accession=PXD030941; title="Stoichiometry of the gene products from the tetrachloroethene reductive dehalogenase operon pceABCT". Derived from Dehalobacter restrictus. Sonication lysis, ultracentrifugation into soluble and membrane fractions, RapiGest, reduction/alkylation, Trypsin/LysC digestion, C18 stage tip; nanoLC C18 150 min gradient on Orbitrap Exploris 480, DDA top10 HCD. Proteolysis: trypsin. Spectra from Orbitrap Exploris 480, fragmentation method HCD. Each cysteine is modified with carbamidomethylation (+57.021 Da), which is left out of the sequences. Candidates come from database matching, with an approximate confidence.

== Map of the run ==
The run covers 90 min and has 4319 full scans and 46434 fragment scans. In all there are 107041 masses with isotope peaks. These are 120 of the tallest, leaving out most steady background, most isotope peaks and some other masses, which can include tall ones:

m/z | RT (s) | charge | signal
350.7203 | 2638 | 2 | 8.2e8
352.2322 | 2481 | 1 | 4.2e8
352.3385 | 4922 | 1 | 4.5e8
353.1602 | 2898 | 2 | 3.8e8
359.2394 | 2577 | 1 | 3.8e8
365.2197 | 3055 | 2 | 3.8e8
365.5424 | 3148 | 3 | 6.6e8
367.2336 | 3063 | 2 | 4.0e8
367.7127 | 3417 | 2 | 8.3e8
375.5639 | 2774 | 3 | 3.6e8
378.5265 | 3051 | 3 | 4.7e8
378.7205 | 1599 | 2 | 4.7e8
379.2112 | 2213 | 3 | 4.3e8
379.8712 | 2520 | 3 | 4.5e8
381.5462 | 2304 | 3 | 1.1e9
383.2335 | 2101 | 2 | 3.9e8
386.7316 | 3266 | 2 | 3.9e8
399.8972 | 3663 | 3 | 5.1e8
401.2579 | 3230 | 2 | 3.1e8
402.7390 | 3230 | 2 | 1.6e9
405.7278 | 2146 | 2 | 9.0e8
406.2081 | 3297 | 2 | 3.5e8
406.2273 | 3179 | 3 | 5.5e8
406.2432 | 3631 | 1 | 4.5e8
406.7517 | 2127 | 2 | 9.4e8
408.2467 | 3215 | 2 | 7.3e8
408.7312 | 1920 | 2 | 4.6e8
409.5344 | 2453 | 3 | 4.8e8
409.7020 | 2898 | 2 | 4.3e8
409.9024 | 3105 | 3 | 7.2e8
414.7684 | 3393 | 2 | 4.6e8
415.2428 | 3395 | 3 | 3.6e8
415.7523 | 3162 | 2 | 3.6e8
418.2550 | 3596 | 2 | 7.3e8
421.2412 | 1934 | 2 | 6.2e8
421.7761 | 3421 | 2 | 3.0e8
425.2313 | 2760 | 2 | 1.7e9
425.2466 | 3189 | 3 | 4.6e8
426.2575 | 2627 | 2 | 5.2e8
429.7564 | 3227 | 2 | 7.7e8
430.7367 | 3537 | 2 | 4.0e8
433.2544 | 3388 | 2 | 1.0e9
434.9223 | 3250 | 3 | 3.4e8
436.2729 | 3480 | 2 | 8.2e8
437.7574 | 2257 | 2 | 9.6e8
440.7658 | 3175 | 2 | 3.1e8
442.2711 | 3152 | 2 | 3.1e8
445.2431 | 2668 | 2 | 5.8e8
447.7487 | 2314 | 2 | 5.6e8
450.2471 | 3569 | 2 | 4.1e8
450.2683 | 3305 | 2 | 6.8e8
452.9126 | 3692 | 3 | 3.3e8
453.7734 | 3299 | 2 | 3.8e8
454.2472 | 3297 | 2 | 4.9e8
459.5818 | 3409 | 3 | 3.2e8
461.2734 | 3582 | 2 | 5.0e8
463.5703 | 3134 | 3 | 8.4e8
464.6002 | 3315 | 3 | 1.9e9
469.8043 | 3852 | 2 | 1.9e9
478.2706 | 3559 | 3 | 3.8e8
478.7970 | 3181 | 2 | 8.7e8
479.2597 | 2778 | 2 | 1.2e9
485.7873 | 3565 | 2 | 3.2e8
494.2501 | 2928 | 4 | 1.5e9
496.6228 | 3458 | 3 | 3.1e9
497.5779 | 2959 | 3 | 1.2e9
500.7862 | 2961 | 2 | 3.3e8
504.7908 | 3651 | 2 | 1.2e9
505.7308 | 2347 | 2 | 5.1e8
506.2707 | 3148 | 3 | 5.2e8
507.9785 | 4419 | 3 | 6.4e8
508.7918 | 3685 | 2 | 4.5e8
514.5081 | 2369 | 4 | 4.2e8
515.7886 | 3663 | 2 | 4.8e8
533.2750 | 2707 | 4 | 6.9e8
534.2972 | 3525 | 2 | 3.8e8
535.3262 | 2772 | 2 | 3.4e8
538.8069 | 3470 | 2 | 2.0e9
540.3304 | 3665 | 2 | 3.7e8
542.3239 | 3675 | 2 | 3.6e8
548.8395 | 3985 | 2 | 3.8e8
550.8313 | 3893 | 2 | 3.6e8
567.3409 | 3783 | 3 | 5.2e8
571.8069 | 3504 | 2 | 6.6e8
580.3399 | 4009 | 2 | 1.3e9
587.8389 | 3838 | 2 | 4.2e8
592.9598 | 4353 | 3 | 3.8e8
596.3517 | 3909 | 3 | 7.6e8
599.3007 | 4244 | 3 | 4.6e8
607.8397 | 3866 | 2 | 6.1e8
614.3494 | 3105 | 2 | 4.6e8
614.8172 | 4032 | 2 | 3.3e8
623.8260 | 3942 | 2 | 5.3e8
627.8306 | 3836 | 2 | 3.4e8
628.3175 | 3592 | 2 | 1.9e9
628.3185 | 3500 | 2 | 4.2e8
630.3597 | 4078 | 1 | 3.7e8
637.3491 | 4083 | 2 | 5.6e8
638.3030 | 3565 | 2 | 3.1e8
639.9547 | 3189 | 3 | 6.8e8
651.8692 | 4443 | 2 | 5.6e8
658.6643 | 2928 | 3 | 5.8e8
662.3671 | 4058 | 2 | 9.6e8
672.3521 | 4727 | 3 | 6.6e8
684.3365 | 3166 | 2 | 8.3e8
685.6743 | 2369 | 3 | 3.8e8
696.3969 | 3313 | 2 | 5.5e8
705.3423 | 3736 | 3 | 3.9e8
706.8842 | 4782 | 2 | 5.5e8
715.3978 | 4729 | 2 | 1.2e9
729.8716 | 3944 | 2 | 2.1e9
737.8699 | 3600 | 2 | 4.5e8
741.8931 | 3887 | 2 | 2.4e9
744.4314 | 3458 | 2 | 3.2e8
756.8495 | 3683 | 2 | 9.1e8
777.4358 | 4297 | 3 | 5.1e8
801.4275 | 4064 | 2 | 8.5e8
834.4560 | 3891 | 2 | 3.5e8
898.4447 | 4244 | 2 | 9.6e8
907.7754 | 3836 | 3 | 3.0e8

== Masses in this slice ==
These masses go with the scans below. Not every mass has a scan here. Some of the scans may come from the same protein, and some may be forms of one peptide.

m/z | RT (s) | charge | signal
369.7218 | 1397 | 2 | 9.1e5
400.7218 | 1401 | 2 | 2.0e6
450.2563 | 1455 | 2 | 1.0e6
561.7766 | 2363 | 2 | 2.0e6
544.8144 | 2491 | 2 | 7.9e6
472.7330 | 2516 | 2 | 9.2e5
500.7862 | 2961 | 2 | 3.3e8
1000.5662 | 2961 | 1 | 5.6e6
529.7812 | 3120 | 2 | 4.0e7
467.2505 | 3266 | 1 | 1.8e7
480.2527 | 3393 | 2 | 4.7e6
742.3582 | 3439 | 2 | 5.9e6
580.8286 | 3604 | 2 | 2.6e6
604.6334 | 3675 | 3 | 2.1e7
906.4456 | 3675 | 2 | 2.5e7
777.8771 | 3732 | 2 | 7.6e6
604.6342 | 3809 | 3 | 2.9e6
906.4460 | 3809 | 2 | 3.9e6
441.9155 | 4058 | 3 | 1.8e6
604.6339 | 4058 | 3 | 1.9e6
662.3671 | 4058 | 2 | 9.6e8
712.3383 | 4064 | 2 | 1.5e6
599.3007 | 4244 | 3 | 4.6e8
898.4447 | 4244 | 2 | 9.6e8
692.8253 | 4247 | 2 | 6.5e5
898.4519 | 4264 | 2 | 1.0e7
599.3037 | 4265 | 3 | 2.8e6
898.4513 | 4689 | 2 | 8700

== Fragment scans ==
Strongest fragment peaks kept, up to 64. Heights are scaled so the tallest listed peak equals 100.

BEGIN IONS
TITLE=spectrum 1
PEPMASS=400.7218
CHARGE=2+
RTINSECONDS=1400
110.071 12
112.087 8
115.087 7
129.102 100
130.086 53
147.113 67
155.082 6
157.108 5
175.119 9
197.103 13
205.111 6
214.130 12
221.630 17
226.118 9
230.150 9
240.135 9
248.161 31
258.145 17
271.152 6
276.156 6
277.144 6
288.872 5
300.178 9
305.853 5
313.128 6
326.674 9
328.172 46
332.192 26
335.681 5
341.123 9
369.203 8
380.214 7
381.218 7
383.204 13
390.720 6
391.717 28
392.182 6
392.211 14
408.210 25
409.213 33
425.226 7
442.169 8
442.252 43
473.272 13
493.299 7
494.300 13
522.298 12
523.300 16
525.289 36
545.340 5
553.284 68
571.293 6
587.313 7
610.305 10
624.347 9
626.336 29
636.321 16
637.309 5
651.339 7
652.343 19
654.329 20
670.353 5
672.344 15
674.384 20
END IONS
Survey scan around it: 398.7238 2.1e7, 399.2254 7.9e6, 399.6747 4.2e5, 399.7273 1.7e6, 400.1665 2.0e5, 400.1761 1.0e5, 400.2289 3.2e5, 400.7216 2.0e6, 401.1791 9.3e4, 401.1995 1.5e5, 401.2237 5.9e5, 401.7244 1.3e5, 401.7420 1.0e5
Ions assigned:
129.10 y1-H2O
553.28 b5
147.11 y1
130.09 y1-NH3
328.17 b3
525.29 a5
248.16 y2
626.34 a6
391.72 p-H2O 2+
654.33 b6
636.32 b6-H2O
392.21 p-NH3 2+
473.27 y4
197.10 b2-NH3
214.13 b2
300.18 a3
230.15 y2-H2O
112.09 imm R-NH3
425.23 b4
587.31 y5
277.14 b5 2+
637.31 b6-NH3
Suggested sequence: GRNPQTK
Confidence in the match: probable, 95%
Other contenders: none
From: Integration host factor subunit alpha (GQ588_01185, A0A857DEZ4)

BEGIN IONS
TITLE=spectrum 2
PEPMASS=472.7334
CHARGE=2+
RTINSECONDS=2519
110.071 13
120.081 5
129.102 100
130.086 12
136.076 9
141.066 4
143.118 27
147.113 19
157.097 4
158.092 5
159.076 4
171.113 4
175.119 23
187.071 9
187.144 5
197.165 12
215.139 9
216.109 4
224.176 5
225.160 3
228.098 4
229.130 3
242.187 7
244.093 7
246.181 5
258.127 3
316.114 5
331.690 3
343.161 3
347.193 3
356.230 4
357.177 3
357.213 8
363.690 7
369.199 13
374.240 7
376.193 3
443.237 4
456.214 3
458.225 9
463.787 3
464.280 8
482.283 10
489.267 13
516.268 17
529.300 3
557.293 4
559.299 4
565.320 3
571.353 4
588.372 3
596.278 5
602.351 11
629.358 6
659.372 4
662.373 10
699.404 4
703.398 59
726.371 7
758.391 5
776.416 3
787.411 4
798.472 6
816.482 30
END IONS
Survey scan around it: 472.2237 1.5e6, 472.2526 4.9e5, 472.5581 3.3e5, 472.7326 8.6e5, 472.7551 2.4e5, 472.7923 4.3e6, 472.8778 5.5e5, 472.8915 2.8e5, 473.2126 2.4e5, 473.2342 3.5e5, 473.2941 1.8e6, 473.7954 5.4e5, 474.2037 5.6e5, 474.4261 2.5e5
Ions assigned:
175.12 y1
516.27 y4
110.07 imm H
369.20 y3
187.07 b2
629.36 y5
316.11 b3
120.08 imm F
158.09 y1-NH3
758.39 y6
159.08 a2
Suggested sequence: ADEIFGHR
Confidence in the match: secure, 99%
Other contenders: none
From: Queuine tRNA-ribosyltransferase (tgt, A0A857DKU6)
Probably mixed in: KLTIDQVK [z=2] - y1 147.11, b2 242.19, y2 246.18, y3 374.24, y4 489.27, y5 602.35, b6 699.40, y6 703.40, b7 798.47, y7 816.48

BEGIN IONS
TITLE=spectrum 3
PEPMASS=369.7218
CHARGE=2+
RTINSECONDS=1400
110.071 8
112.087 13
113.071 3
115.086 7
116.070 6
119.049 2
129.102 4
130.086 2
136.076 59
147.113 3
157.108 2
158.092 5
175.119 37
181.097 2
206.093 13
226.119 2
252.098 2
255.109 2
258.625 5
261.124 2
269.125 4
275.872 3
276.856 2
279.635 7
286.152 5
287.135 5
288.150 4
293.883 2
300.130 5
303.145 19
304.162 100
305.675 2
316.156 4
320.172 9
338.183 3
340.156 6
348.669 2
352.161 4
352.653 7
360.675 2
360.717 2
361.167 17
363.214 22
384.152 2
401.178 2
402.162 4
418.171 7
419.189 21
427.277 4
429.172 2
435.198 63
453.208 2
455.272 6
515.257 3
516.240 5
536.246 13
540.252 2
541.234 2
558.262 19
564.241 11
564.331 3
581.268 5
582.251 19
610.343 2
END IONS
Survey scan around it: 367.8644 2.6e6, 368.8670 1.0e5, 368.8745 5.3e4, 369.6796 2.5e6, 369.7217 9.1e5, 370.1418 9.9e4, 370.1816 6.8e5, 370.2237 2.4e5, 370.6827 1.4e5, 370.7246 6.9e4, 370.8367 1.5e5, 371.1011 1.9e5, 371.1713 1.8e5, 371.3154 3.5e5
Ions assigned: nothing assigned
Suggested sequence: unidentified

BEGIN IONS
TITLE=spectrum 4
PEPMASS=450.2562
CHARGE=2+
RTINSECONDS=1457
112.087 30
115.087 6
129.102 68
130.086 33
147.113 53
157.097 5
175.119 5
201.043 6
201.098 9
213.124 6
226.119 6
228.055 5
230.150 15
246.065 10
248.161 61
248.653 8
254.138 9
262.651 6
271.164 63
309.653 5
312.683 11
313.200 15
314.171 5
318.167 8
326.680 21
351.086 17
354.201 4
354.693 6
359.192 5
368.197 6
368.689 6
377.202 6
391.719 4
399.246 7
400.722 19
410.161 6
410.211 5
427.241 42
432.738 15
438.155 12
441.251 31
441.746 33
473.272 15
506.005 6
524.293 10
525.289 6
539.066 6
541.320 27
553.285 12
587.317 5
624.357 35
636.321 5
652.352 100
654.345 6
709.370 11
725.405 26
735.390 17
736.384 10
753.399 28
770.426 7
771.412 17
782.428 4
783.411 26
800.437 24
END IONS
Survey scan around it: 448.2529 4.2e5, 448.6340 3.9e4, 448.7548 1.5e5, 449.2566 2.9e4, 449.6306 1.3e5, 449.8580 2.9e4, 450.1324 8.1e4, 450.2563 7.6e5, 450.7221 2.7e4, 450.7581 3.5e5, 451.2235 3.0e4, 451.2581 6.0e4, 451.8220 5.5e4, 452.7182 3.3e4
Relative to scan 1, the neutral mass is about 99.07 Da heavier. Recurring here: scan 1's y1, y2, y4 and y5. Shifted by that mass, divided by the ion's charge: scan 1's b2 to 313.20 (b3 here), b3 to 427.24 (b4 here), b4 to 524.29 (b5 here), b5 to 652.35 (b6 here), b5 2+ to 326.68 (b6 2+ here).
Ions assigned:
652.35 b6
129.10 a2
248.16 y2
147.11 y1
427.24 b4
624.36 a6
130.09 y1-NH3
441.75 p-NH3 2+
441.25 p-H2O 2+
112.09 imm R-NH3
753.40 b7
725.41 y6-H2O
783.41 y7-NH3
800.44 y7
326.68 b6 2+
400.72 y7 2+
735.39 b7-H2O
313.20 b3
473.27 y4
230.15 y2-H2O
524.29 b5
254.14 b5-NH3 2+
318.17 b6-NH3 2+
399.25 a4
226.12 internal PQ
377.20 b7 2+
262.65 b5 2+
368.69 b7-NH3 2+
368.20 b7-H2O 2+
410.21 b4-NH3
587.32 y5
359.19 y3-NH3
157.10 b2
782.43 y7-H2O
391.72 y7-H2O 2+
Suggested sequence: VGRNPQTK
Confidence in the match: secure, 99%
Other contenders: none
From: Integration host factor subunit alpha (GQ588_01185, A0A857DEZ4)

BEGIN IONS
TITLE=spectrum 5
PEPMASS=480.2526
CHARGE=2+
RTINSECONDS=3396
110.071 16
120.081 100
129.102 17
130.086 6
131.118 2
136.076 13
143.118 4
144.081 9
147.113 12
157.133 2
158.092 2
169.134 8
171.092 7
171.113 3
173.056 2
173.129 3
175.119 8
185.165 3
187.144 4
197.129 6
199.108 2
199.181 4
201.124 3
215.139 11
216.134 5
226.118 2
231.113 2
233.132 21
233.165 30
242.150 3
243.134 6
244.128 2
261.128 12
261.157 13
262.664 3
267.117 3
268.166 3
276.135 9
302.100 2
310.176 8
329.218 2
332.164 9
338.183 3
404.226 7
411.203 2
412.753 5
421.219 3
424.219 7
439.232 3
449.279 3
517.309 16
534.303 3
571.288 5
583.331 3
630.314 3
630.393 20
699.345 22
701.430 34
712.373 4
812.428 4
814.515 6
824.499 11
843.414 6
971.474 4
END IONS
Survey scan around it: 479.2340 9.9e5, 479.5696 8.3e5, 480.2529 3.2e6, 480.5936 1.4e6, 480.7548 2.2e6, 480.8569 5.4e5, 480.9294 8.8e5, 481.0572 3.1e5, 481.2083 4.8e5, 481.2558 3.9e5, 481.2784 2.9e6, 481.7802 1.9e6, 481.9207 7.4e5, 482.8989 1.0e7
Ions assigned:
120.08 imm F
233.17 a2
699.35 b6
129.10 y1-H2O
261.16 b2
136.08 imm Y
147.11 y1
276.14 internal GAF
424.22 y3
130.09 y1-NH3
571.29 y4
812.43 y7
242.15 internal LGA
244.13 y2-NH3
Suggested sequence: FLGAFYNK
Confidence in the match: secure, 99%
Other contenders: none
From: ABC transporter substrate-binding protein (GQ588_01725, A0A857DG01)
Probably mixed in: IEILQMETAHVR [z=3] - y1 175.12, b2 243.13, y5 583.33, y6 712.37, y7 843.41, y8 971.47

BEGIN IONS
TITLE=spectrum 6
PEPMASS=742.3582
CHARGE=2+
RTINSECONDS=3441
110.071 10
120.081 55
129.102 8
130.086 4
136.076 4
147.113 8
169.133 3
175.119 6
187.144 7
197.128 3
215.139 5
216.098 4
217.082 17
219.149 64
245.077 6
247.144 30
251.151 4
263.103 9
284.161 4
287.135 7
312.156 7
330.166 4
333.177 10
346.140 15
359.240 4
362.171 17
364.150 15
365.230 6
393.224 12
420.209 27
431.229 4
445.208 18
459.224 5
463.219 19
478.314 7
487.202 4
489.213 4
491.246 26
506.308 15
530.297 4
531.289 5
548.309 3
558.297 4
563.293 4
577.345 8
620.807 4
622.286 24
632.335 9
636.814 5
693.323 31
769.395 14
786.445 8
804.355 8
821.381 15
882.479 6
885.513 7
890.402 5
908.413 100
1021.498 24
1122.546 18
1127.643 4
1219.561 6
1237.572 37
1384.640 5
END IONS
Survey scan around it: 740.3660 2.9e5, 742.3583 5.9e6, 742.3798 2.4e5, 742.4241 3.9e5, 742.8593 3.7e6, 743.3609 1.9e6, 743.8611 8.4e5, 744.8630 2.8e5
Ions assigned:
908.41 y9
219.15 a2
120.08 imm F
1237.57 y12
693.32 y7
247.14 b2
420.21 y4
491.25 y5
622.29 y6
1021.50 y10
463.22 b4
1122.55 y11
445.21 b4-H2O
362.17 b3
217.08 internal DT
364.15 internal FDT
346.14 internal FDT-H2O
821.38 y8
333.18 y3
263.10 internal FD
129.10 y1-H2O
804.36 y8-NH3
147.11 y1
187.14 internal TI-CO
312.16 internal DTI-H2O
287.14 internal SQA
1219.56 y12-H2O
890.40 y9-H2O
215.14 internal TI
1384.64 y13
216.10 internal SQ
130.09 y1-NH3
330.17 internal DTI
558.30 b5-H2O
197.13 internal TI-H2O
Suggested sequence: VFDTISQAMASGEK
Confidence in the match: secure, 99%
Other contenders: none
From: Integration host factor subunit alpha (GQ588_01185, A0A857DEZ4)

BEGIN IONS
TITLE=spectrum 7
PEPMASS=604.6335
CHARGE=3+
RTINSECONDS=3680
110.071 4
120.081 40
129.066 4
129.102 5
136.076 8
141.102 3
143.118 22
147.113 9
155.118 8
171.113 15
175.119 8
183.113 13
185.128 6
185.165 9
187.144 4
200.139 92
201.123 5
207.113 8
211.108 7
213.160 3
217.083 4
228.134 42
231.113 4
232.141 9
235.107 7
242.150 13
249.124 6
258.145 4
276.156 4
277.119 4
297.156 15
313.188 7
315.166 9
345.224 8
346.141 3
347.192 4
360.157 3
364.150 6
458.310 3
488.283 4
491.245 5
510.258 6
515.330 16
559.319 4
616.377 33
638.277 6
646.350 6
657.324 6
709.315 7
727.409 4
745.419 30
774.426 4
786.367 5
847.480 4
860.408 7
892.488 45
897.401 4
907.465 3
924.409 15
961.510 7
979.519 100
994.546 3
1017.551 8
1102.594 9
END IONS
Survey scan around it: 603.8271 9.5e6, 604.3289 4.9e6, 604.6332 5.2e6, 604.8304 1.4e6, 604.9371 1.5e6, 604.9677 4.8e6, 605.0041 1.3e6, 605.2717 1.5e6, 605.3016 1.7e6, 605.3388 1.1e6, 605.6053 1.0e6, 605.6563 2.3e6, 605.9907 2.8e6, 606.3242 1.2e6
Ions assigned:
120.08 imm F
143.12 a2
171.11 b2
924.41 y9
242.15 b3
147.11 y1
315.17 y3-H2O
313.19 b4
709.32 y7
860.41 y9-CH4SO
364.15 internal FDT
638.28 y6
129.10 y1-H2O
491.25 y5
559.32 b6
258.15 y2-H2O
276.16 y2
346.14 internal FDT-H2O
Suggested sequence: AVAAVFDTISQAM[Oxidation]ASGEK
Confidence in the match: secure, 99%
Other contenders: none
From: Integration host factor subunit alpha (GQ588_01185, A0A857DEZ4)
Probably mixed in: NLSFETGIIGR [z=2] - y1 175.12, b2 228.13, y2 232.14, y3 345.22, y4 458.31, y5 515.33, y6 616.38, y7 745.42, y8 892.49, y9 979.52

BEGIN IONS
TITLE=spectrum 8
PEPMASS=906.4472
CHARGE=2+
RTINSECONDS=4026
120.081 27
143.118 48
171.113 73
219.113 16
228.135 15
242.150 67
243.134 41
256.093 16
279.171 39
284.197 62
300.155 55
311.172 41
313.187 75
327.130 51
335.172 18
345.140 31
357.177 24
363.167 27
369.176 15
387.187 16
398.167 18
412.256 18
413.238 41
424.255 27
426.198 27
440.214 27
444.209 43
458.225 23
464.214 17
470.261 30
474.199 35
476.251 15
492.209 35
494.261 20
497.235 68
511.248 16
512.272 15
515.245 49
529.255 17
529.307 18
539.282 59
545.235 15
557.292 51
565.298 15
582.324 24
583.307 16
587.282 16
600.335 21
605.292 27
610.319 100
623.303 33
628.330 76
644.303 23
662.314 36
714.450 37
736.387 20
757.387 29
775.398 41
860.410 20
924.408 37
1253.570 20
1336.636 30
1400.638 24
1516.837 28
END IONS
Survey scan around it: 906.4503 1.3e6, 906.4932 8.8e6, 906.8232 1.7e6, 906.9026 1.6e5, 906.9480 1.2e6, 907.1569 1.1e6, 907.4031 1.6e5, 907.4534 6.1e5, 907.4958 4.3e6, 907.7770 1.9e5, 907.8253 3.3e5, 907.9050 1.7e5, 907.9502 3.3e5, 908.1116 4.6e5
Same neutral mass as scan 7, at another charge, but 6 min later. Shared peaks include scan 7's b2, b3, b4 and y9.
Ions assigned:
313.19 b4
171.11 b2
242.15 b3
143.12 a2
775.40 b8
924.41 y9
345.14 internal ASGE
1336.64 y13-CH4SO
757.39 b8-H2O
120.08 imm F
1400.64 y13
860.41 y9-CH4SO
1253.57 y12
412.26 b5
Suggested sequence: AVAAVFDTISQAM[Oxidation]ASGEK
Confidence in the match: probable, 90%
Other contenders: none
From: Integration host factor subunit alpha (GQ588_01185, A0A857DEZ4)

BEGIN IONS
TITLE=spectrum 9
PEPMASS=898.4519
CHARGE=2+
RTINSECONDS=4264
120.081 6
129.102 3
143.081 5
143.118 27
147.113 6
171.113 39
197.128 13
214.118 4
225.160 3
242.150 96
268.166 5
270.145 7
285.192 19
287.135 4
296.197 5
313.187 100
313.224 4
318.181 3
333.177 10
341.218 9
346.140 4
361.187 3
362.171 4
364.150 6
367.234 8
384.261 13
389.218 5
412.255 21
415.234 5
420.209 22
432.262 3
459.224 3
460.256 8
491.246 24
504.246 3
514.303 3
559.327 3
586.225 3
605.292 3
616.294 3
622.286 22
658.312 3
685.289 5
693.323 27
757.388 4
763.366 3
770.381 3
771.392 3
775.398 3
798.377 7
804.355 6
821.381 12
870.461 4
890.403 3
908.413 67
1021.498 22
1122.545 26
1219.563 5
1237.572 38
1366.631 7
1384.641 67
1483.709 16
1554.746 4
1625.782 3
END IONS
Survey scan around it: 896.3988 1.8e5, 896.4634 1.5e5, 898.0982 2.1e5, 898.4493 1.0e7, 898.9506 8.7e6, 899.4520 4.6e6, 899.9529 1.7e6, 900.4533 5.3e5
Compared with scan 7, this peptide measures about 15.99 Da lighter. Recurring here: that scan's b2, b3, b4, b6, y1 and y5. Shifted by that mass: that scan's y6 to 622.29, y7 to 693.32, y9 to 908.41.
Ions assigned:
313.19 b4
242.15 b3
1384.64 y13
908.41 y9
171.11 b2
1237.57 y12
693.32 y7
143.12 a2
1122.55 y11
491.25 y5
420.21 y4
622.29 y6
1021.50 y10
412.26 b5
285.19 a4
1483.71 y14
384.26 a5
821.38 y8
333.18 y3
341.22 internal VAAV
1366.63 y13-H2O
120.08 imm F
147.11 y1
364.15 internal FDT
804.36 y8-NH3
143.08 internal AA
389.22 internal AAVF
1219.56 y12-H2O
1554.75 y15
362.17 internal VFD
757.39 b8-H2O
287.14 internal SQA
346.14 internal FDT-H2O
1625.78 y16
890.40 y9-H2O
129.10 y1-H2O
775.40 b8
318.18 internal AVF
559.33 b6
Suggested sequence: AVAAVFDTISQAMASGEK
Confidence in the match: secure, 99%
Other contenders: none
From: Integration host factor subunit alpha (GQ588_01185, A0A857DEZ4)

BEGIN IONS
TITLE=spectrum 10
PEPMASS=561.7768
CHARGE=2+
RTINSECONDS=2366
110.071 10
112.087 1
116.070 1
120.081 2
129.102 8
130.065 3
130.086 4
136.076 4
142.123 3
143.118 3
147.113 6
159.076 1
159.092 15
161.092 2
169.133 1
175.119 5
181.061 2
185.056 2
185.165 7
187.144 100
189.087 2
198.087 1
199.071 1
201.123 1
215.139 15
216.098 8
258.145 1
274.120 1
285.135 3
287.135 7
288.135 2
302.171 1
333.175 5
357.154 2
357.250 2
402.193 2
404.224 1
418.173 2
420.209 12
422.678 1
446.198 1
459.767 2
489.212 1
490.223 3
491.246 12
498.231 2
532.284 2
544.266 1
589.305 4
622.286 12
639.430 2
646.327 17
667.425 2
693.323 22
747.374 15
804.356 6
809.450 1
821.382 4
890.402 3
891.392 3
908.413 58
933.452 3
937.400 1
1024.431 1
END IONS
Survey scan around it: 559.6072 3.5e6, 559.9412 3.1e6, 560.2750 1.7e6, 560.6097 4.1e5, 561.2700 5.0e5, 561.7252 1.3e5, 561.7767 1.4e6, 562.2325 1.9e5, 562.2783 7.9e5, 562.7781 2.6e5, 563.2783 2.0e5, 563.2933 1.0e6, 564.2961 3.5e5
Against scan 6, the neutral mass is about 361.16 Da lighter. Shared peaks include scan 6's y1, y3, y4, y5, y6, y7, y8 and y9.
Ions assigned:
187.14 a2
908.41 y9
693.32 y7
215.14 b2
420.21 y4
622.29 y6
491.25 y5
216.10 internal SQ
129.10 y1-H2O
287.14 internal SQA
147.11 y1
804.36 y8-NH3
333.18 y3
130.09 y1-NH3
821.38 y8
890.40 y9-H2O
891.39 y9-NH3
418.17 internal SQAM
258.15 y2-H2O
302.17 b3
159.08 internal AS
274.12 internal AMA
198.09 internal SQ-H2O
201.12 internal IS
446.20 y9-NH3 2+
Suggested sequence: TISQAMASGEK
Confidence in the match: secure, 99%
Other contenders: none
From: Integration host factor subunit alpha (GQ588_01185, A0A857DEZ4)

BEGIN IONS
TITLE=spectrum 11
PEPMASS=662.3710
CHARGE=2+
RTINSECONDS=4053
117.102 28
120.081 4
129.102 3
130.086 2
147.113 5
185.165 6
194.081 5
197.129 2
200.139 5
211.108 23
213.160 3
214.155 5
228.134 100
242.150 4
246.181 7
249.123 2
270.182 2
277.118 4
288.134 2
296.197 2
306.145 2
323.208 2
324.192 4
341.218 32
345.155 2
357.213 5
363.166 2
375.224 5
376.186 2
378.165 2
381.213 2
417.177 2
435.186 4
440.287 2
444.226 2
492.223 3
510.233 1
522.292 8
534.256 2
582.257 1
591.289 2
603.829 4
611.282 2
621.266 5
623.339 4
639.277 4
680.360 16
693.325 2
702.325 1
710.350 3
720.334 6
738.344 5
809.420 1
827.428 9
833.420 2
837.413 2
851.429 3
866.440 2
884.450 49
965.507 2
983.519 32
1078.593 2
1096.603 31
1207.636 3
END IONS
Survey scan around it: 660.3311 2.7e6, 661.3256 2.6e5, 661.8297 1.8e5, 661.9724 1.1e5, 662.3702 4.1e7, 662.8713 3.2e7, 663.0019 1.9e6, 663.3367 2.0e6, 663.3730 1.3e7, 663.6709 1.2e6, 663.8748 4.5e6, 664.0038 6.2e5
Ions assigned:
228.13 b2
884.45 y8
341.22 b3
983.52 y9
1096.60 y10
211.11 b2-NH3
680.36 y6
827.43 y7
522.29 y4
246.18 y2
185.17 internal LV-CO
147.11 y1
200.14 a2
375.22 y3
357.21 y3-H2O
214.16 internal QL-CO
603.83 y11-H2O 2+
623.34 y5
435.19 internal GTFE
324.19 b3-NH3
120.08 imm F
242.15 internal QL
277.12 internal FE
1207.64 y11-NH3
129.10 y1-H2O
213.16 internal LV
866.44 y8-H2O
1078.59 y10-H2O
288.13 internal FGT-H2O
130.09 y1-NH3
306.15 internal FGT
378.17 internal TFE
363.17 internal GFGT
376.19 internal FEV
323.21 b3-H2O
965.51 y9-H2O
440.29 b4
270.18 internal LVG
249.12 internal TF
809.42 y7-H2O
Suggested sequence: VQLVGFGTFEVK
Confidence in the match: secure, 99%
Other contenders: none
From: Integration host factor subunit alpha (GQ588_01185, A0A857DEZ4)

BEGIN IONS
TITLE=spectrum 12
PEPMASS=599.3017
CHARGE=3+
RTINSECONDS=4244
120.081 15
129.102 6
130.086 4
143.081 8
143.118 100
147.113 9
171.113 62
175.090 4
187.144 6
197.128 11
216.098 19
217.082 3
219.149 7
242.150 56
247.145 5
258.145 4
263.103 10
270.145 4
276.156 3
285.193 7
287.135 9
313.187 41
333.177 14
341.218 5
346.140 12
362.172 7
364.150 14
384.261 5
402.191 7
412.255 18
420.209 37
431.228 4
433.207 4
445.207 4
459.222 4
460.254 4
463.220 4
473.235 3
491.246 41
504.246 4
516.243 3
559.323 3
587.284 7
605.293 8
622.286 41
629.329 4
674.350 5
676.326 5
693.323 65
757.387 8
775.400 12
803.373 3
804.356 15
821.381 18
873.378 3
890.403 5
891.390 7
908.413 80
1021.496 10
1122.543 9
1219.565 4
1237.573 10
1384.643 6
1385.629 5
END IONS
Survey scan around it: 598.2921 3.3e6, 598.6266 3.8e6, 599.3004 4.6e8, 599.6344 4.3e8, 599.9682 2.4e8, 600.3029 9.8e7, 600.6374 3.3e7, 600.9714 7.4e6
Same neutral mass as scan 9, at another charge and at about the same time. Shared peaks include scan 9's y6, y7, y8, y9, y10, y11, y12 and y13.
Ions assigned:
143.12 a2
908.41 y9
693.32 y7
171.11 b2
242.15 b3
622.29 y6
313.19 b4
491.25 y5
420.21 y4
216.10 internal SQ
821.38 y8
412.26 b5
804.36 y8-NH3
120.08 imm F
333.18 y3
364.15 internal FDT
775.40 b8
346.14 internal FDT-H2O
1021.50 y10
1237.57 y12
263.10 internal FD
1122.54 y11
147.11 y1
287.14 internal SQA
143.08 internal AA
757.39 b8-H2O
891.39 y9-NH3
219.15 internal VF-CO
285.19 a4
362.17 internal VFD
129.10 y1-H2O
1384.64 y13
384.26 a5
890.40 y9-H2O
247.15 internal VF
674.35 b7
341.22 internal VAAV
130.09 y1-NH3
433.21 internal AVFD
463.22 internal VFDT
258.15 y2-H2O
1219.57 y12-H2O
803.37 y8-H2O
559.32 b6
217.08 internal DT
473.24 y5-H2O
276.16 y2
Suggested sequence: AVAAVFDTISQAMASGEK
Confidence in the match: secure, 99%
Other contenders: none
From: Integration host factor subunit alpha (GQ588_01185, A0A857DEZ4)

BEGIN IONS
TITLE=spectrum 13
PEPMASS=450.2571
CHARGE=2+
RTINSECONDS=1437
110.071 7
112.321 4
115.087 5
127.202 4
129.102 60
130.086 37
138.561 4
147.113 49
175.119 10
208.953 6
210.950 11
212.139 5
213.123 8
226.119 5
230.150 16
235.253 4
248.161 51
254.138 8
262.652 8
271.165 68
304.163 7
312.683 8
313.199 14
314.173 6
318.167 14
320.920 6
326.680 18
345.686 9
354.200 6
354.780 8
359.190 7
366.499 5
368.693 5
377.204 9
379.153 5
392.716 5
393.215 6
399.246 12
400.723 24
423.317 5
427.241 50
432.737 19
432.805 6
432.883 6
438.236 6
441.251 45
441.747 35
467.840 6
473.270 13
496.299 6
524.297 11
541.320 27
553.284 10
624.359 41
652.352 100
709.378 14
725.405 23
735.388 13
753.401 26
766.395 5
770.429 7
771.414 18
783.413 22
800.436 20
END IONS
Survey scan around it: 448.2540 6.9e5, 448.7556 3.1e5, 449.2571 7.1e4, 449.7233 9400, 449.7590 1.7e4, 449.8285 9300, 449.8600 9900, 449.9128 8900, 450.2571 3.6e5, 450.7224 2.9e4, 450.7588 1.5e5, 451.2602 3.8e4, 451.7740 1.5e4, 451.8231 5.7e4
Same precursor as scan 4 and at about the same time. The peaks in common include scan 4's b6 2+, b7, b7 2+, y1, y2, y4, y7 and y7 2+.
Ions assigned:
652.35 b6
129.10 a2
248.16 y2
427.24 b4
147.11 y1
441.25 p-H2O 2+
624.36 a6
130.09 y1-NH3
441.75 p-NH3 2+
753.40 b7
400.72 y7 2+
725.41 y6-H2O
783.41 y7-NH3
800.44 y7
326.68 b6 2+
230.15 y2-H2O
318.17 b6-NH3 2+
313.20 b3
473.27 y4
735.39 b7-H2O
399.25 a4
524.30 b5
377.20 b7 2+
254.14 b5-NH3 2+
262.65 b5 2+
359.19 y3-NH3
496.30 a5
368.69 b7-NH3 2+
226.12 internal PQ
Suggested sequence: VGRNPQTK
Confidence in the match: secure, 98%
Other contenders: none
From: Integration host factor subunit alpha (GQ588_01185, A0A857DEZ4)

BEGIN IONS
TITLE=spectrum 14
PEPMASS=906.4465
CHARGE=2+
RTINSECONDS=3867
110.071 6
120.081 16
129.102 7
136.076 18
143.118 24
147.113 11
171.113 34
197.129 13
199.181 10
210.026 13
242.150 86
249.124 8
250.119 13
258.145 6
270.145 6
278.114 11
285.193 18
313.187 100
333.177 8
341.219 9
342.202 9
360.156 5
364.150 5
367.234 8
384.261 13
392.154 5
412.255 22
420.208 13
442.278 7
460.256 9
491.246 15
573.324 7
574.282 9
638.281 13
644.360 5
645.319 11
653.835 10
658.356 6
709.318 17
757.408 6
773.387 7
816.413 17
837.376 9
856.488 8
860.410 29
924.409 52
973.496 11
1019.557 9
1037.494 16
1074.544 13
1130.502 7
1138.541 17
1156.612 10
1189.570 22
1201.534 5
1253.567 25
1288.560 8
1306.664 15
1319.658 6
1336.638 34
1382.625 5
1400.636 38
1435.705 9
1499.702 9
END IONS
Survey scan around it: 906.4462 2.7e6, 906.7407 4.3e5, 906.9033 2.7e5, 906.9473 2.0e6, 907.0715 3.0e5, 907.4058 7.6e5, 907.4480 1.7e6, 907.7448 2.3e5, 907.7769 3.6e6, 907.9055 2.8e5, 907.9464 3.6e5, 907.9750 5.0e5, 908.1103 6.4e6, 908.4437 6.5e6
Same neutral mass as scan 7, at another charge, but 3 min later. The peaks in common include that scan's b2, b3, b4, y1, y5, y6, y7 and y9.
Ions assigned:
313.19 b4
242.15 b3
924.41 y9
1400.64 y13
1336.64 y13-CH4SO
171.11 b2
860.41 y9-CH4SO
1253.57 y12
143.12 a2
412.26 b5
1189.57 y12-CH4SO
285.19 a4
1138.54 y11
709.32 y7
1037.49 y10
120.08 imm F
491.25 y5
384.26 a5
1074.54 y11-CH4SO
420.21 y4
638.28 y6
147.11 y1
645.32 y7-CH4SO
973.50 y10-CH4SO
1435.71 y14-CH4SO
837.38 y8
574.28 y6-CH4SO
1499.70 y14
341.22 internal VAAV
333.18 y3
129.10 y1-H2O
258.15 y2-H2O
1382.63 y13-H2O
364.15 internal FDT
Suggested sequence: AVAAVFDTISQAM[Oxidation]ASGEK
Confidence in the match: secure, 99%
Other contenders: none
From: Integration host factor subunit alpha (GQ588_01185, A0A857DEZ4)

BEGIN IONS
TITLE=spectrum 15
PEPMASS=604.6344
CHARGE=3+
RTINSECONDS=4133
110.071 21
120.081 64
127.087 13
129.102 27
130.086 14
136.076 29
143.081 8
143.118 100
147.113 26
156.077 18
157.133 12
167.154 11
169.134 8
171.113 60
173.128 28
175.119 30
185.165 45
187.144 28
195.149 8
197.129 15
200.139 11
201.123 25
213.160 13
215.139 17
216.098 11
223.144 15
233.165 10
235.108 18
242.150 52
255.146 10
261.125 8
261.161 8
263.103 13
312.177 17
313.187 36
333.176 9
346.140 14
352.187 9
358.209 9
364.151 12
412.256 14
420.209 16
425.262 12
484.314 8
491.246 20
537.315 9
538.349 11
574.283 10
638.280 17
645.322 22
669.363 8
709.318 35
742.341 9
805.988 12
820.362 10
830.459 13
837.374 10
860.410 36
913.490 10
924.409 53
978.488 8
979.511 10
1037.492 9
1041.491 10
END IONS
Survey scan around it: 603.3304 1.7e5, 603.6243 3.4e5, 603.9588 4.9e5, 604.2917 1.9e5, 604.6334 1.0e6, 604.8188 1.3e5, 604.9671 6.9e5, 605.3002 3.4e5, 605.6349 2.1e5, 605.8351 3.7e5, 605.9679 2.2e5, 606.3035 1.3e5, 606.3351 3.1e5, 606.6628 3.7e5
Same neutral mass as scan 8, at another charge, but 2 min later. The peaks in common include that scan's b2, b3, b4, b5 and y9.
Ions assigned:
143.12 a2
120.08 imm F
171.11 b2
924.41 y9
242.15 b3
313.19 b4
860.41 y9-CH4SO
709.32 y7
187.14 internal TI-CO
173.13 internal IS-CO
129.10 y1-H2O
147.11 y1
201.12 internal IS
645.32 y7-CH4SO
491.25 y5
235.11 internal FD-CO
215.14 internal TI
638.28 y6
420.21 y4
197.13 internal TI-H2O
130.09 y1-NH3
412.26 b5
346.14 internal FDT-H2O
263.10 internal FD
364.15 internal FDT
216.10 internal SQ
837.37 y8
574.28 y6-CH4SO
1037.49 y10
333.18 y3
143.08 internal AA
Suggested sequence: AVAAVFDTISQAM[Oxidation]ASGEK
Confidence in the match: secure, 99%
Other contenders: none
From: Integration host factor subunit alpha (GQ588_01185, A0A857DEZ4)

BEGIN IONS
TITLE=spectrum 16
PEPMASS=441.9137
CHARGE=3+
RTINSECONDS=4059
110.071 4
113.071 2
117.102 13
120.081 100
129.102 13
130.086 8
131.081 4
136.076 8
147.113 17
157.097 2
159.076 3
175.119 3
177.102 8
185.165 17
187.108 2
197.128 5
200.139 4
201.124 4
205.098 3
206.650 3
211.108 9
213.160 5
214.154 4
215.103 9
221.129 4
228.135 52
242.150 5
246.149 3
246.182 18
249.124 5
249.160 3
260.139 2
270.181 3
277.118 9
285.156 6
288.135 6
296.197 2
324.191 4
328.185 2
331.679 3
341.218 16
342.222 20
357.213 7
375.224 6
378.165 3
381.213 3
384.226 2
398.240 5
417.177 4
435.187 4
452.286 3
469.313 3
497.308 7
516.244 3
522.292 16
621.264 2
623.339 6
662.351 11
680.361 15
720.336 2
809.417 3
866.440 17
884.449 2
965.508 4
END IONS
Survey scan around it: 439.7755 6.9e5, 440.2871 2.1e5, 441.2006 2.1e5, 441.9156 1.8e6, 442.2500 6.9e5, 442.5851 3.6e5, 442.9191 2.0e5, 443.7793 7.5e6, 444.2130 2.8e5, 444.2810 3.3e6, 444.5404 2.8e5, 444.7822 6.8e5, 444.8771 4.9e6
Same neutral mass as scan 11, at another charge and at about the same time. The peaks in common include scan 11's b3, y1, y2, y3, y4, y5, y6 and y8.
Ions assigned:
120.08 imm F
228.14 b2
246.18 y2
866.44 y8-H2O
147.11 y1
185.17 internal LV-CO
341.22 b3
522.29 y4
680.36 y6
129.10 y1-H2O
662.35 y6-H2O
277.12 internal FE
211.11 b2-NH3
177.10 internal GF-CO
130.09 y1-NH3
357.21 y3-H2O
497.31 b5
375.22 y3
623.34 y5
213.16 internal LV
249.12 internal TF
242.15 internal QL
398.24 internal QLVG
435.19 internal GTFE
214.15 internal QL-CO
131.08 internal GT-CO
221.13 internal TF-CO
324.19 b3-NH3
200.14 a2
965.51 y9-H2O
809.42 y7-H2O
205.10 internal GF
469.31 a5
159.08 internal GT
331.68 y6-H2O 2+
378.17 internal TFE
270.18 internal LVG
884.45 y8
157.10 internal VG
Suggested sequence: VQLVGFGTFEVK
Confidence in the match: secure, 99%
Other contenders: none
From: Integration host factor subunit alpha (GQ588_01185, A0A857DEZ4)

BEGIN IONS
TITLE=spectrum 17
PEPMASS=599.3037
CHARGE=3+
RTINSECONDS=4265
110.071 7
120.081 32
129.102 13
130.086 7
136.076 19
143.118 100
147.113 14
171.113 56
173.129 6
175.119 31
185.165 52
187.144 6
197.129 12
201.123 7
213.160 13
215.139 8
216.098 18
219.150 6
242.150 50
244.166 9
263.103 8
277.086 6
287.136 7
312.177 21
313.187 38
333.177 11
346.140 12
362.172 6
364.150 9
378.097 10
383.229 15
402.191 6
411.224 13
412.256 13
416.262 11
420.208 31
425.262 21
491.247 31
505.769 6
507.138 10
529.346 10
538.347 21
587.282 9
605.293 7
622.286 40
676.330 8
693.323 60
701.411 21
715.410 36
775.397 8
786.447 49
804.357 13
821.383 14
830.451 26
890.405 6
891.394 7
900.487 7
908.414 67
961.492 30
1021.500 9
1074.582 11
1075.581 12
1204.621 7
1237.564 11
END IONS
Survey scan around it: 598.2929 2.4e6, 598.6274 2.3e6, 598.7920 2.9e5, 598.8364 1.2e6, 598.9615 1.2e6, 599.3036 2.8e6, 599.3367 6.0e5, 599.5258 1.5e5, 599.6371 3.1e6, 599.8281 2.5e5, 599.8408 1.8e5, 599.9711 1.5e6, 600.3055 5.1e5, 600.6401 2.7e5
The same neutral mass as scan 9, in a different charge state and at about the same time. Recurring here: scan 9's y4, y5, y6, y7, y8, y9, y10 and y12.
Ions assigned:
143.12 a2
908.41 y9
693.32 y7
171.11 b2
242.15 b3
622.29 y6
313.19 b4
120.08 imm F
491.25 y5
420.21 y4
216.10 internal SQ
147.11 y1
821.38 y8
804.36 y8-NH3
412.26 b5
129.10 y1-H2O
346.14 internal FDT-H2O
197.13 internal TI-H2O
333.18 y3
1237.56 y12
364.15 internal FDT
1021.50 y10
775.40 b8
263.10 internal FD
215.14 internal TI
201.12 internal IS
891.39 y9-NH3
287.14 internal SQA
130.09 y1-NH3
187.14 internal TI-CO
890.41 y9-H2O
173.13 internal IS-CO
362.17 internal VFD
Suggested sequence: AVAAVFDTISQAMASGEK
Confidence in the match: secure, 99%
Other contenders: none
From: Integration host factor subunit alpha (GQ588_01185, A0A857DEZ4)
Probably mixed in: IVDDM[Oxidation]ELMEYLIHR [z=3] - y1 175.12, b2 213.16, y2 312.18, y3 425.26, y4 538.35, y5 701.41, y6 830.45, y7 961.49, y8 1074.58

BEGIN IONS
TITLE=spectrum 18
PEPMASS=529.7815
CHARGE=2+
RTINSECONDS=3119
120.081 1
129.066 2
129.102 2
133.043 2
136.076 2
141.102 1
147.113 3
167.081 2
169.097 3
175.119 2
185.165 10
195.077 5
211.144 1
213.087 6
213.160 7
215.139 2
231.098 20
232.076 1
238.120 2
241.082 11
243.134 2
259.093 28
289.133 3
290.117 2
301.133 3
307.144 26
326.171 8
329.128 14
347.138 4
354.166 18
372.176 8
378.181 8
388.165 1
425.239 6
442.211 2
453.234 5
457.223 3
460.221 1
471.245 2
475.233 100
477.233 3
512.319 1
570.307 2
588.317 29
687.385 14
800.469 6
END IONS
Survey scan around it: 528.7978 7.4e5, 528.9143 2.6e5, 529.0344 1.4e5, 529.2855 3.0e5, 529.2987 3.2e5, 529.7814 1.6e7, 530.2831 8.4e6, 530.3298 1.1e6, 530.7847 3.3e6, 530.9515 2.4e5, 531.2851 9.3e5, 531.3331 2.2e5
Ions assigned:
475.23 y4
588.32 y5
259.09 b2
307.14 y2
231.10 a2
354.17 b3-H2O
329.13 internal PAC
687.39 y6
241.08 b2-H2O
185.17 internal IV-CO
378.18 y3
372.18 b3
213.16 internal IV
800.47 y7
453.23 b4-H2O
457.22 y4-H2O
289.13 y2-H2O
147.11 y1
169.10 internal PA
133.04 imm C(cam)
442.21 internal IPAC
129.10 y1-H2O
238.12 y4 2+
290.12 y2-NH3
471.25 b4
243.13 internal EI
215.14 internal EI-CO
211.14 internal IP
141.10 internal PA-CO
232.08 internal AC
Suggested sequence: EEIVIPACK
Confidence in the match: secure, 99%
Other contenders: none
From: Integration host factor subunit alpha (GQ588_01185, A0A857DEZ4)

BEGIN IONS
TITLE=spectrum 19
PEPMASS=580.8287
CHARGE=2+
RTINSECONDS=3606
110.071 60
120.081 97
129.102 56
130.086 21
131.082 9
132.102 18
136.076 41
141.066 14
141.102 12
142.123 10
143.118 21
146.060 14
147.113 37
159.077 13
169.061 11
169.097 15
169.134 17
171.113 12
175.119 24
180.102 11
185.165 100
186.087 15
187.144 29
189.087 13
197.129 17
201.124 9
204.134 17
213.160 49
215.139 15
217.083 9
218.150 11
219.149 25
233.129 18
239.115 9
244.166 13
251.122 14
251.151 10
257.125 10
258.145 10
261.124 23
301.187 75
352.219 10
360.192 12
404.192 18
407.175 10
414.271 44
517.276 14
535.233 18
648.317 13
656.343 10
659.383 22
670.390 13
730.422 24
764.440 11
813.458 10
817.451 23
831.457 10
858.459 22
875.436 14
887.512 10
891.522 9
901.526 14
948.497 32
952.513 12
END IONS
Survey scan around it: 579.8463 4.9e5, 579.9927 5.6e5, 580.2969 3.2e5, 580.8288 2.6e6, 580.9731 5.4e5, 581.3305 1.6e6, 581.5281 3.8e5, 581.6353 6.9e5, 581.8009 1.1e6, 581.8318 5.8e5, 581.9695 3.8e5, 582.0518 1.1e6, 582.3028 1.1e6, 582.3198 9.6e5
Ions assigned:
185.17 a2
120.08 imm F
301.19 y3
129.10 y1-H2O
213.16 b2
414.27 y4
147.11 y1
948.50 y8
817.45 y7
130.09 y1-NH3
404.19 internal FQQ
535.23 internal MFQQ
204.13 y2
517.28 internal FQQL
670.39 y6
407.18 internal MFQ
Suggested sequence: LVMFQQLPGK
Confidence in the match: secure, 99%
Other contenders: none
From: ABC transporter substrate-binding protein (GQ588_01725, A0A857DG01)

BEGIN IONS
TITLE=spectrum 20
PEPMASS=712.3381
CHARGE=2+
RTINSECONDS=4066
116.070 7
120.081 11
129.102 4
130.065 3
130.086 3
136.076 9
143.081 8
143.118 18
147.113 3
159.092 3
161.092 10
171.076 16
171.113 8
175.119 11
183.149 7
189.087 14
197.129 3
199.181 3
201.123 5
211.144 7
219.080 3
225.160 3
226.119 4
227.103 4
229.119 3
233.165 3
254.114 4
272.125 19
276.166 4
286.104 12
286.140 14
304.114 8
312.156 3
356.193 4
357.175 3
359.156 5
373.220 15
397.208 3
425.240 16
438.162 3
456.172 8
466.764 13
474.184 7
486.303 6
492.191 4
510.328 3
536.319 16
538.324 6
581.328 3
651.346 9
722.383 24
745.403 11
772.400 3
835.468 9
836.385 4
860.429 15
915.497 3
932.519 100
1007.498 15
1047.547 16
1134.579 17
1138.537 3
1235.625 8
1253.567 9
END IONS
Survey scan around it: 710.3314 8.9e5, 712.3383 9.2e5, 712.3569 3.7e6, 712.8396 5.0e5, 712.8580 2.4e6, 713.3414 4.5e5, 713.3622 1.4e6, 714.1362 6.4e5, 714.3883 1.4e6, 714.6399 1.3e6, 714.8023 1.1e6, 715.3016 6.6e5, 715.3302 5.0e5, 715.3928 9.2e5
Ions assigned:
143.12 a2
860.43 y7
373.22 y3
1007.50 y8
286.14 b3
120.08 imm F
745.40 y6
175.12 y1
1253.57 y10
171.11 b2
486.30 y4
276.17 y2
356.19 y3-NH3
1138.54 y9
Suggested sequence: GIDMFDCVLPTR
Confidence in the match: secure, 99%
Other contenders: none
From: Queuine tRNA-ribosyltransferase (tgt, A0A857DKU6)
Probably mixed in: STTSDPIADFLTR [z=2] - b2 189.09, b5 492.19, y4 536.32, y5 651.35, y6 722.38, y7 835.47, y8 932.52, y9 1047.55, y10 1134.58, y11 1235.63

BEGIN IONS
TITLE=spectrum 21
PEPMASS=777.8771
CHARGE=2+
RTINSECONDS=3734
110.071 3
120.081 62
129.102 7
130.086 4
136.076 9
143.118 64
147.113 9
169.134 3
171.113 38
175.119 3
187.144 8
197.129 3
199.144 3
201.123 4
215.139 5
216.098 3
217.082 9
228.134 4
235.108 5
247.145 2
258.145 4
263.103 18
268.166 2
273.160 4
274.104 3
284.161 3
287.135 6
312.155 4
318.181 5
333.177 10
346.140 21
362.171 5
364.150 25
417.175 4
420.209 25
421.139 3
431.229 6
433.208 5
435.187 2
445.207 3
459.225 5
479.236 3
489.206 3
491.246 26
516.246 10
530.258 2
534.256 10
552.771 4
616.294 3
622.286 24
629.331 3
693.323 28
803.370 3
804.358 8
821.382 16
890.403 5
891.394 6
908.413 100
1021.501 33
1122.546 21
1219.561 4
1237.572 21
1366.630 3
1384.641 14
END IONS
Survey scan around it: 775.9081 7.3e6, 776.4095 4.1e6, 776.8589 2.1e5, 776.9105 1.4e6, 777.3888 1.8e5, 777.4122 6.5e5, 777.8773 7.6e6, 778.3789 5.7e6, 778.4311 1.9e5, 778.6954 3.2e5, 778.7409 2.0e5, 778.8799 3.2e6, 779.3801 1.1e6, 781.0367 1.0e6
Against scan 6, the neutral mass is about 71.04 Da heavier. The peaks in common include that scan's y6, y7, y8, y9, y10, y11, y12 and y13. Moved by the same mass: scan 6's b2 to 318.18 (b3 here), b3 to 433.21 (b4 here), b4 to 534.26 (b5 here).
Ions assigned:
908.41 y9
143.12 a2
120.08 imm F
171.11 b2
1021.50 y10
693.32 y7
491.25 y5
420.21 y4
364.15 internal FDT
622.29 y6
1237.57 y12
346.14 internal FDT-H2O
1122.55 y11
263.10 internal FD
821.38 y8
1384.64 y13
534.26 b5
333.18 y3
516.25 b5-H2O
147.11 y1
217.08 internal DT
187.14 internal TI-CO
804.36 y8-NH3
129.10 y1-H2O
287.14 internal SQA
891.39 y9-NH3
433.21 b4
235.11 internal FD-CO
890.40 y9-H2O
215.14 internal TI
318.18 b3
362.17 internal VFD
552.77 y11-H2O 2+
1219.56 y12-H2O
201.12 internal IS
130.09 y1-NH3
258.15 y2-H2O
216.10 internal SQ
803.37 y8-H2O
274.10 internal SGE
197.13 internal TI-H2O
629.33 b6-H2O
1366.63 y13-H2O
247.15 internal VF
Suggested sequence: AVFDTISQAMASGEK
Confidence in the match: secure, 99%
Other contenders: none
From: Integration host factor subunit alpha (GQ588_01185, A0A857DEZ4)

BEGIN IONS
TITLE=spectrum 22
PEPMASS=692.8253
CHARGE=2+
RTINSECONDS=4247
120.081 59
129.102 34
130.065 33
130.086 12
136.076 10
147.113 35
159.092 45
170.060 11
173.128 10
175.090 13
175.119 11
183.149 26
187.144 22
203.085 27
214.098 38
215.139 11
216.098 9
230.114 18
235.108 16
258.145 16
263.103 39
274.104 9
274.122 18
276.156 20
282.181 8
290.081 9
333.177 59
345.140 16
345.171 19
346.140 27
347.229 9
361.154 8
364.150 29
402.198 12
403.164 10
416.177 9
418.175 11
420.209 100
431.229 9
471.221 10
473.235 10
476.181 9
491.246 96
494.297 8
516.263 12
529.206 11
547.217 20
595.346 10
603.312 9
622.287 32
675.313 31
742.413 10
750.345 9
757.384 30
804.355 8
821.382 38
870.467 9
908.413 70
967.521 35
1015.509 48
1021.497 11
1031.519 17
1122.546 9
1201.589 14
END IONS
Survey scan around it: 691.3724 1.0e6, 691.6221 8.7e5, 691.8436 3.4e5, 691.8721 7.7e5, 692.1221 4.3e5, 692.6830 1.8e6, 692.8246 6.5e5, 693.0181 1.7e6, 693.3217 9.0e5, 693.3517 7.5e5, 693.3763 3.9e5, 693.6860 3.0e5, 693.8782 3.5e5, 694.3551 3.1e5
Against scan 6, the neutral mass is about 99.07 Da lighter. Recurring here: that scan's y3, y4, y5, y6, y8, y9, y10 and y11. Moved by the same mass: that scan's b3 to 263.10 (b2 here), b4 to 364.15 (b3 here).
Ions assigned:
420.21 y4
491.25 y5
908.41 y9
333.18 y3
120.08 imm F
263.10 b2
821.38 y8
147.11 y1
129.10 y1-H2O
622.29 y6
675.31 y7-H2O
364.15 b3
346.14 b3-H2O
203.09 internal AM
187.14 internal TI-CO
276.16 y2
274.12 internal AMA
235.11 a2
345.14 internal ASGE
258.15 y2-H2O
175.09 internal AM-CO
402.20 y4-H2O
130.09 y1-NH3
1021.50 y10
418.18 internal SQAM
215.14 internal TI
473.24 y5-H2O
1122.55 y11
216.10 internal SQ
274.10 internal SGE
804.36 y8-NH3
361.15 internal AMAS
Suggested sequence: FDTISQAMASGEK
Confidence in the match: secure, 99%
Other contenders: none
From: Integration host factor subunit alpha (GQ588_01185, A0A857DEZ4)

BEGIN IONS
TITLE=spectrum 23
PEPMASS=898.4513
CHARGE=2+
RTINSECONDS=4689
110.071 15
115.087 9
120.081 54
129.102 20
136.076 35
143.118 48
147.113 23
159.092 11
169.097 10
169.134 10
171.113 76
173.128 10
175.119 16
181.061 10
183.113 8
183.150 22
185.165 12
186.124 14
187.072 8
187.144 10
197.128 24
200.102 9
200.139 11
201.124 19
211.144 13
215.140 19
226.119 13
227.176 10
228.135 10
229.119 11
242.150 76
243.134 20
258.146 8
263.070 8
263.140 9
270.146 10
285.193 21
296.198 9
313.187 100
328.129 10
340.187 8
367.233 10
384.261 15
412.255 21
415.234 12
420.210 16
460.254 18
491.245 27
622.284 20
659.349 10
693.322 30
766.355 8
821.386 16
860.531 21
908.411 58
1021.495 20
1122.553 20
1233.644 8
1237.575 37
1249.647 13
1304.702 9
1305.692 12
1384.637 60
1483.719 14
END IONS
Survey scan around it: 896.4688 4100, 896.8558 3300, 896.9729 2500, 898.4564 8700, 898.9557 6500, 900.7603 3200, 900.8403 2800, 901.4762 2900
The same precursor as scan 9, but 7 min later. Recurring here: scan 9's y7, y8, y9, y10, y11, y12, y13 and y14.
Ions assigned:
313.19 b4
242.15 b3
171.11 b2
1384.64 y13
908.41 y9
120.08 imm F
143.12 a2
1237.58 y12
693.32 y7
491.25 y5
197.13 internal TI-H2O
147.11 y1
412.26 b5
285.19 a4
129.10 y1-H2O
1021.50 y10
1122.55 y11
622.28 y6
201.12 internal IS
215.14 internal TI
821.39 y8
420.21 y4
384.26 a5
1483.72 y14
187.14 internal TI-CO
173.13 internal IS-CO
200.10 internal QA
183.11 internal IS-H2O
187.07 internal GE
258.15 y2-H2O
Suggested sequence: AVAAVFDTISQAMASGEK
Confidence in the match: secure, 99%
Other contenders: none
From: Integration host factor subunit alpha (GQ588_01185, A0A857DEZ4)

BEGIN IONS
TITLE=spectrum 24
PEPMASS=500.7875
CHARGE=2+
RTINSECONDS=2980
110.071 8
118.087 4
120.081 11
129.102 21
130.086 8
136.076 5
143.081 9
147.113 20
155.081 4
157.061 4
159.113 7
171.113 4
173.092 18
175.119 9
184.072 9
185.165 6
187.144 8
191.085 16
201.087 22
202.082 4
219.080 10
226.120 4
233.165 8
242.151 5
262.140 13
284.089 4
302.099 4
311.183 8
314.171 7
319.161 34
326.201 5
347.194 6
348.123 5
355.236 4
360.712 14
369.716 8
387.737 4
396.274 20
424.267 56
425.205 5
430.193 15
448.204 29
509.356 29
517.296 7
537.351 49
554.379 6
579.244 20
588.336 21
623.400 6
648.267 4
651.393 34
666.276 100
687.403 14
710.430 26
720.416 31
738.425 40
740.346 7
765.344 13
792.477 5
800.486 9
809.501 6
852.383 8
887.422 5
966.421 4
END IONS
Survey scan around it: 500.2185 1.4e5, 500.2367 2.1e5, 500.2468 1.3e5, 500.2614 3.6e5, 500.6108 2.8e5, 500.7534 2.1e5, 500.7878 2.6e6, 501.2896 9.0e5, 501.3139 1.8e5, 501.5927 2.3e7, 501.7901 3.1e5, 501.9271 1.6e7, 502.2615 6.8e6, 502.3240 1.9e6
Ions assigned:
201.09 b2
588.34 y6
129.10 y1-H2O
147.11 y1
173.09 a2
687.40 y7
800.49 y8
130.09 y1-NH3
517.30 y5
314.17 b3
347.19 y3
Suggested sequence: AELVAAVAEK
Confidence in the match: probable, 90%
Other contenders: none
From: Integration host factor subunit alpha (GQ588_01185, A0A857DEZ4)
Probably mixed in: RPGLINSVSMEGDK [z=3] - y2 262.14, b3 311.18, y3 319.16, b4 424.27, y4 448.20, b5 537.35, y5 579.24, b6 651.39, y6 666.28, b7 738.43, y7 765.34, y9 966.42

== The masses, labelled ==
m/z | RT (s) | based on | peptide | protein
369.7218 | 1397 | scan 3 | unknown | -
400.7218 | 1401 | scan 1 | GRNPQTK | Integration host factor subunit alpha (A0A857DEZ4)
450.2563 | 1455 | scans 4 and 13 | VGRNPQTK | Integration host factor subunit alpha (A0A857DEZ4)
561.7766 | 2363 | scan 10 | TISQAMASGEK | Integration host factor subunit alpha (A0A857DEZ4)
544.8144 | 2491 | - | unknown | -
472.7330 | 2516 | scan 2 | ADEIFGHR | tgt
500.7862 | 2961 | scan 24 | AELVAAVAEK | Integration host factor subunit alpha (A0A857DEZ4)
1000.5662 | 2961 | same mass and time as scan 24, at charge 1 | AELVAAVAEK | Integration host factor subunit alpha (A0A857DEZ4)
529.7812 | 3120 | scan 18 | EEIVIPACK | Integration host factor subunit alpha (A0A857DEZ4)
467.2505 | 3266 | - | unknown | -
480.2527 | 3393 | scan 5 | FLGAFYNK | ABC transporter substrate-binding protein (A0A857DG01)
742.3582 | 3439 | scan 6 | VFDTISQAMASGEK | Integration host factor subunit alpha (A0A857DEZ4)
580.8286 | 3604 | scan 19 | LVMFQQLPGK | ABC transporter substrate-binding protein (A0A857DG01)
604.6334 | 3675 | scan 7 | AVAAVFDTISQAM[Oxidation]ASGEK | Integration host factor subunit alpha (A0A857DEZ4)
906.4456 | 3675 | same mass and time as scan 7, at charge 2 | AVAAVFDTISQAM[Oxidation]ASGEK | Integration host factor subunit alpha (A0A857DEZ4)
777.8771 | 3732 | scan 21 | AVFDTISQAMASGEK | Integration host factor subunit alpha (A0A857DEZ4)
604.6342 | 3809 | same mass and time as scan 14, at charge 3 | AVAAVFDTISQAM[Oxidation]ASGEK | Integration host factor subunit alpha (A0A857DEZ4)
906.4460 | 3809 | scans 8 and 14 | AVAAVFDTISQAM[Oxidation]ASGEK | Integration host factor subunit alpha (A0A857DEZ4)
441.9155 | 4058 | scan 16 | VQLVGFGTFEVK | Integration host factor subunit alpha (A0A857DEZ4)
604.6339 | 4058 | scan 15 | AVAAVFDTISQAM[Oxidation]ASGEK | Integration host factor subunit alpha (A0A857DEZ4)
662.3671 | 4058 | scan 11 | VQLVGFGTFEVK | Integration host factor subunit alpha (A0A857DEZ4)
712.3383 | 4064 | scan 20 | GIDMFDCVLPTR | tgt
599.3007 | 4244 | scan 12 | AVAAVFDTISQAMASGEK | Integration host factor subunit alpha (A0A857DEZ4)
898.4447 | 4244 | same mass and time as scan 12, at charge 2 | AVAAVFDTISQAMASGEK | Integration host factor subunit alpha (A0A857DEZ4)
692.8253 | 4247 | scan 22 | FDTISQAMASGEK | Integration host factor subunit alpha (A0A857DEZ4)
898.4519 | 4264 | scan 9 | AVAAVFDTISQAMASGEK | Integration host factor subunit alpha (A0A857DEZ4)
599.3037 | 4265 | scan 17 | AVAAVFDTISQAMASGEK | Integration host factor subunit alpha (A0A857DEZ4)
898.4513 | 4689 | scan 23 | AVAAVFDTISQAMASGEK | Integration host factor subunit alpha (A0A857DEZ4)

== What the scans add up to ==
- Scans 1, 4, 6, 7, 8, 9, 10, 11, 12, 13, 14, 15, 16, 17, 18, 21, 22, 23 and 24: 10 peptides of Integration host factor subunit alpha (GQ588_01185, A0A857DEZ4). These scans cover residues 4-13, 24-53 and 59-75 of its 90 residues.
- Scans 2 and 20: 2 peptides of Queuine tRNA-ribosyltransferase (tgt, A0A857DKU6). These scans cover residues 263-274 and 325-332 of its 373 residues.
- Scans 5 and 19: 2 peptides of ABC transporter substrate-binding protein (GQ588_01725, A0A857DG01). These scans cover residues 211-218 and 376-385 of its 385 residues.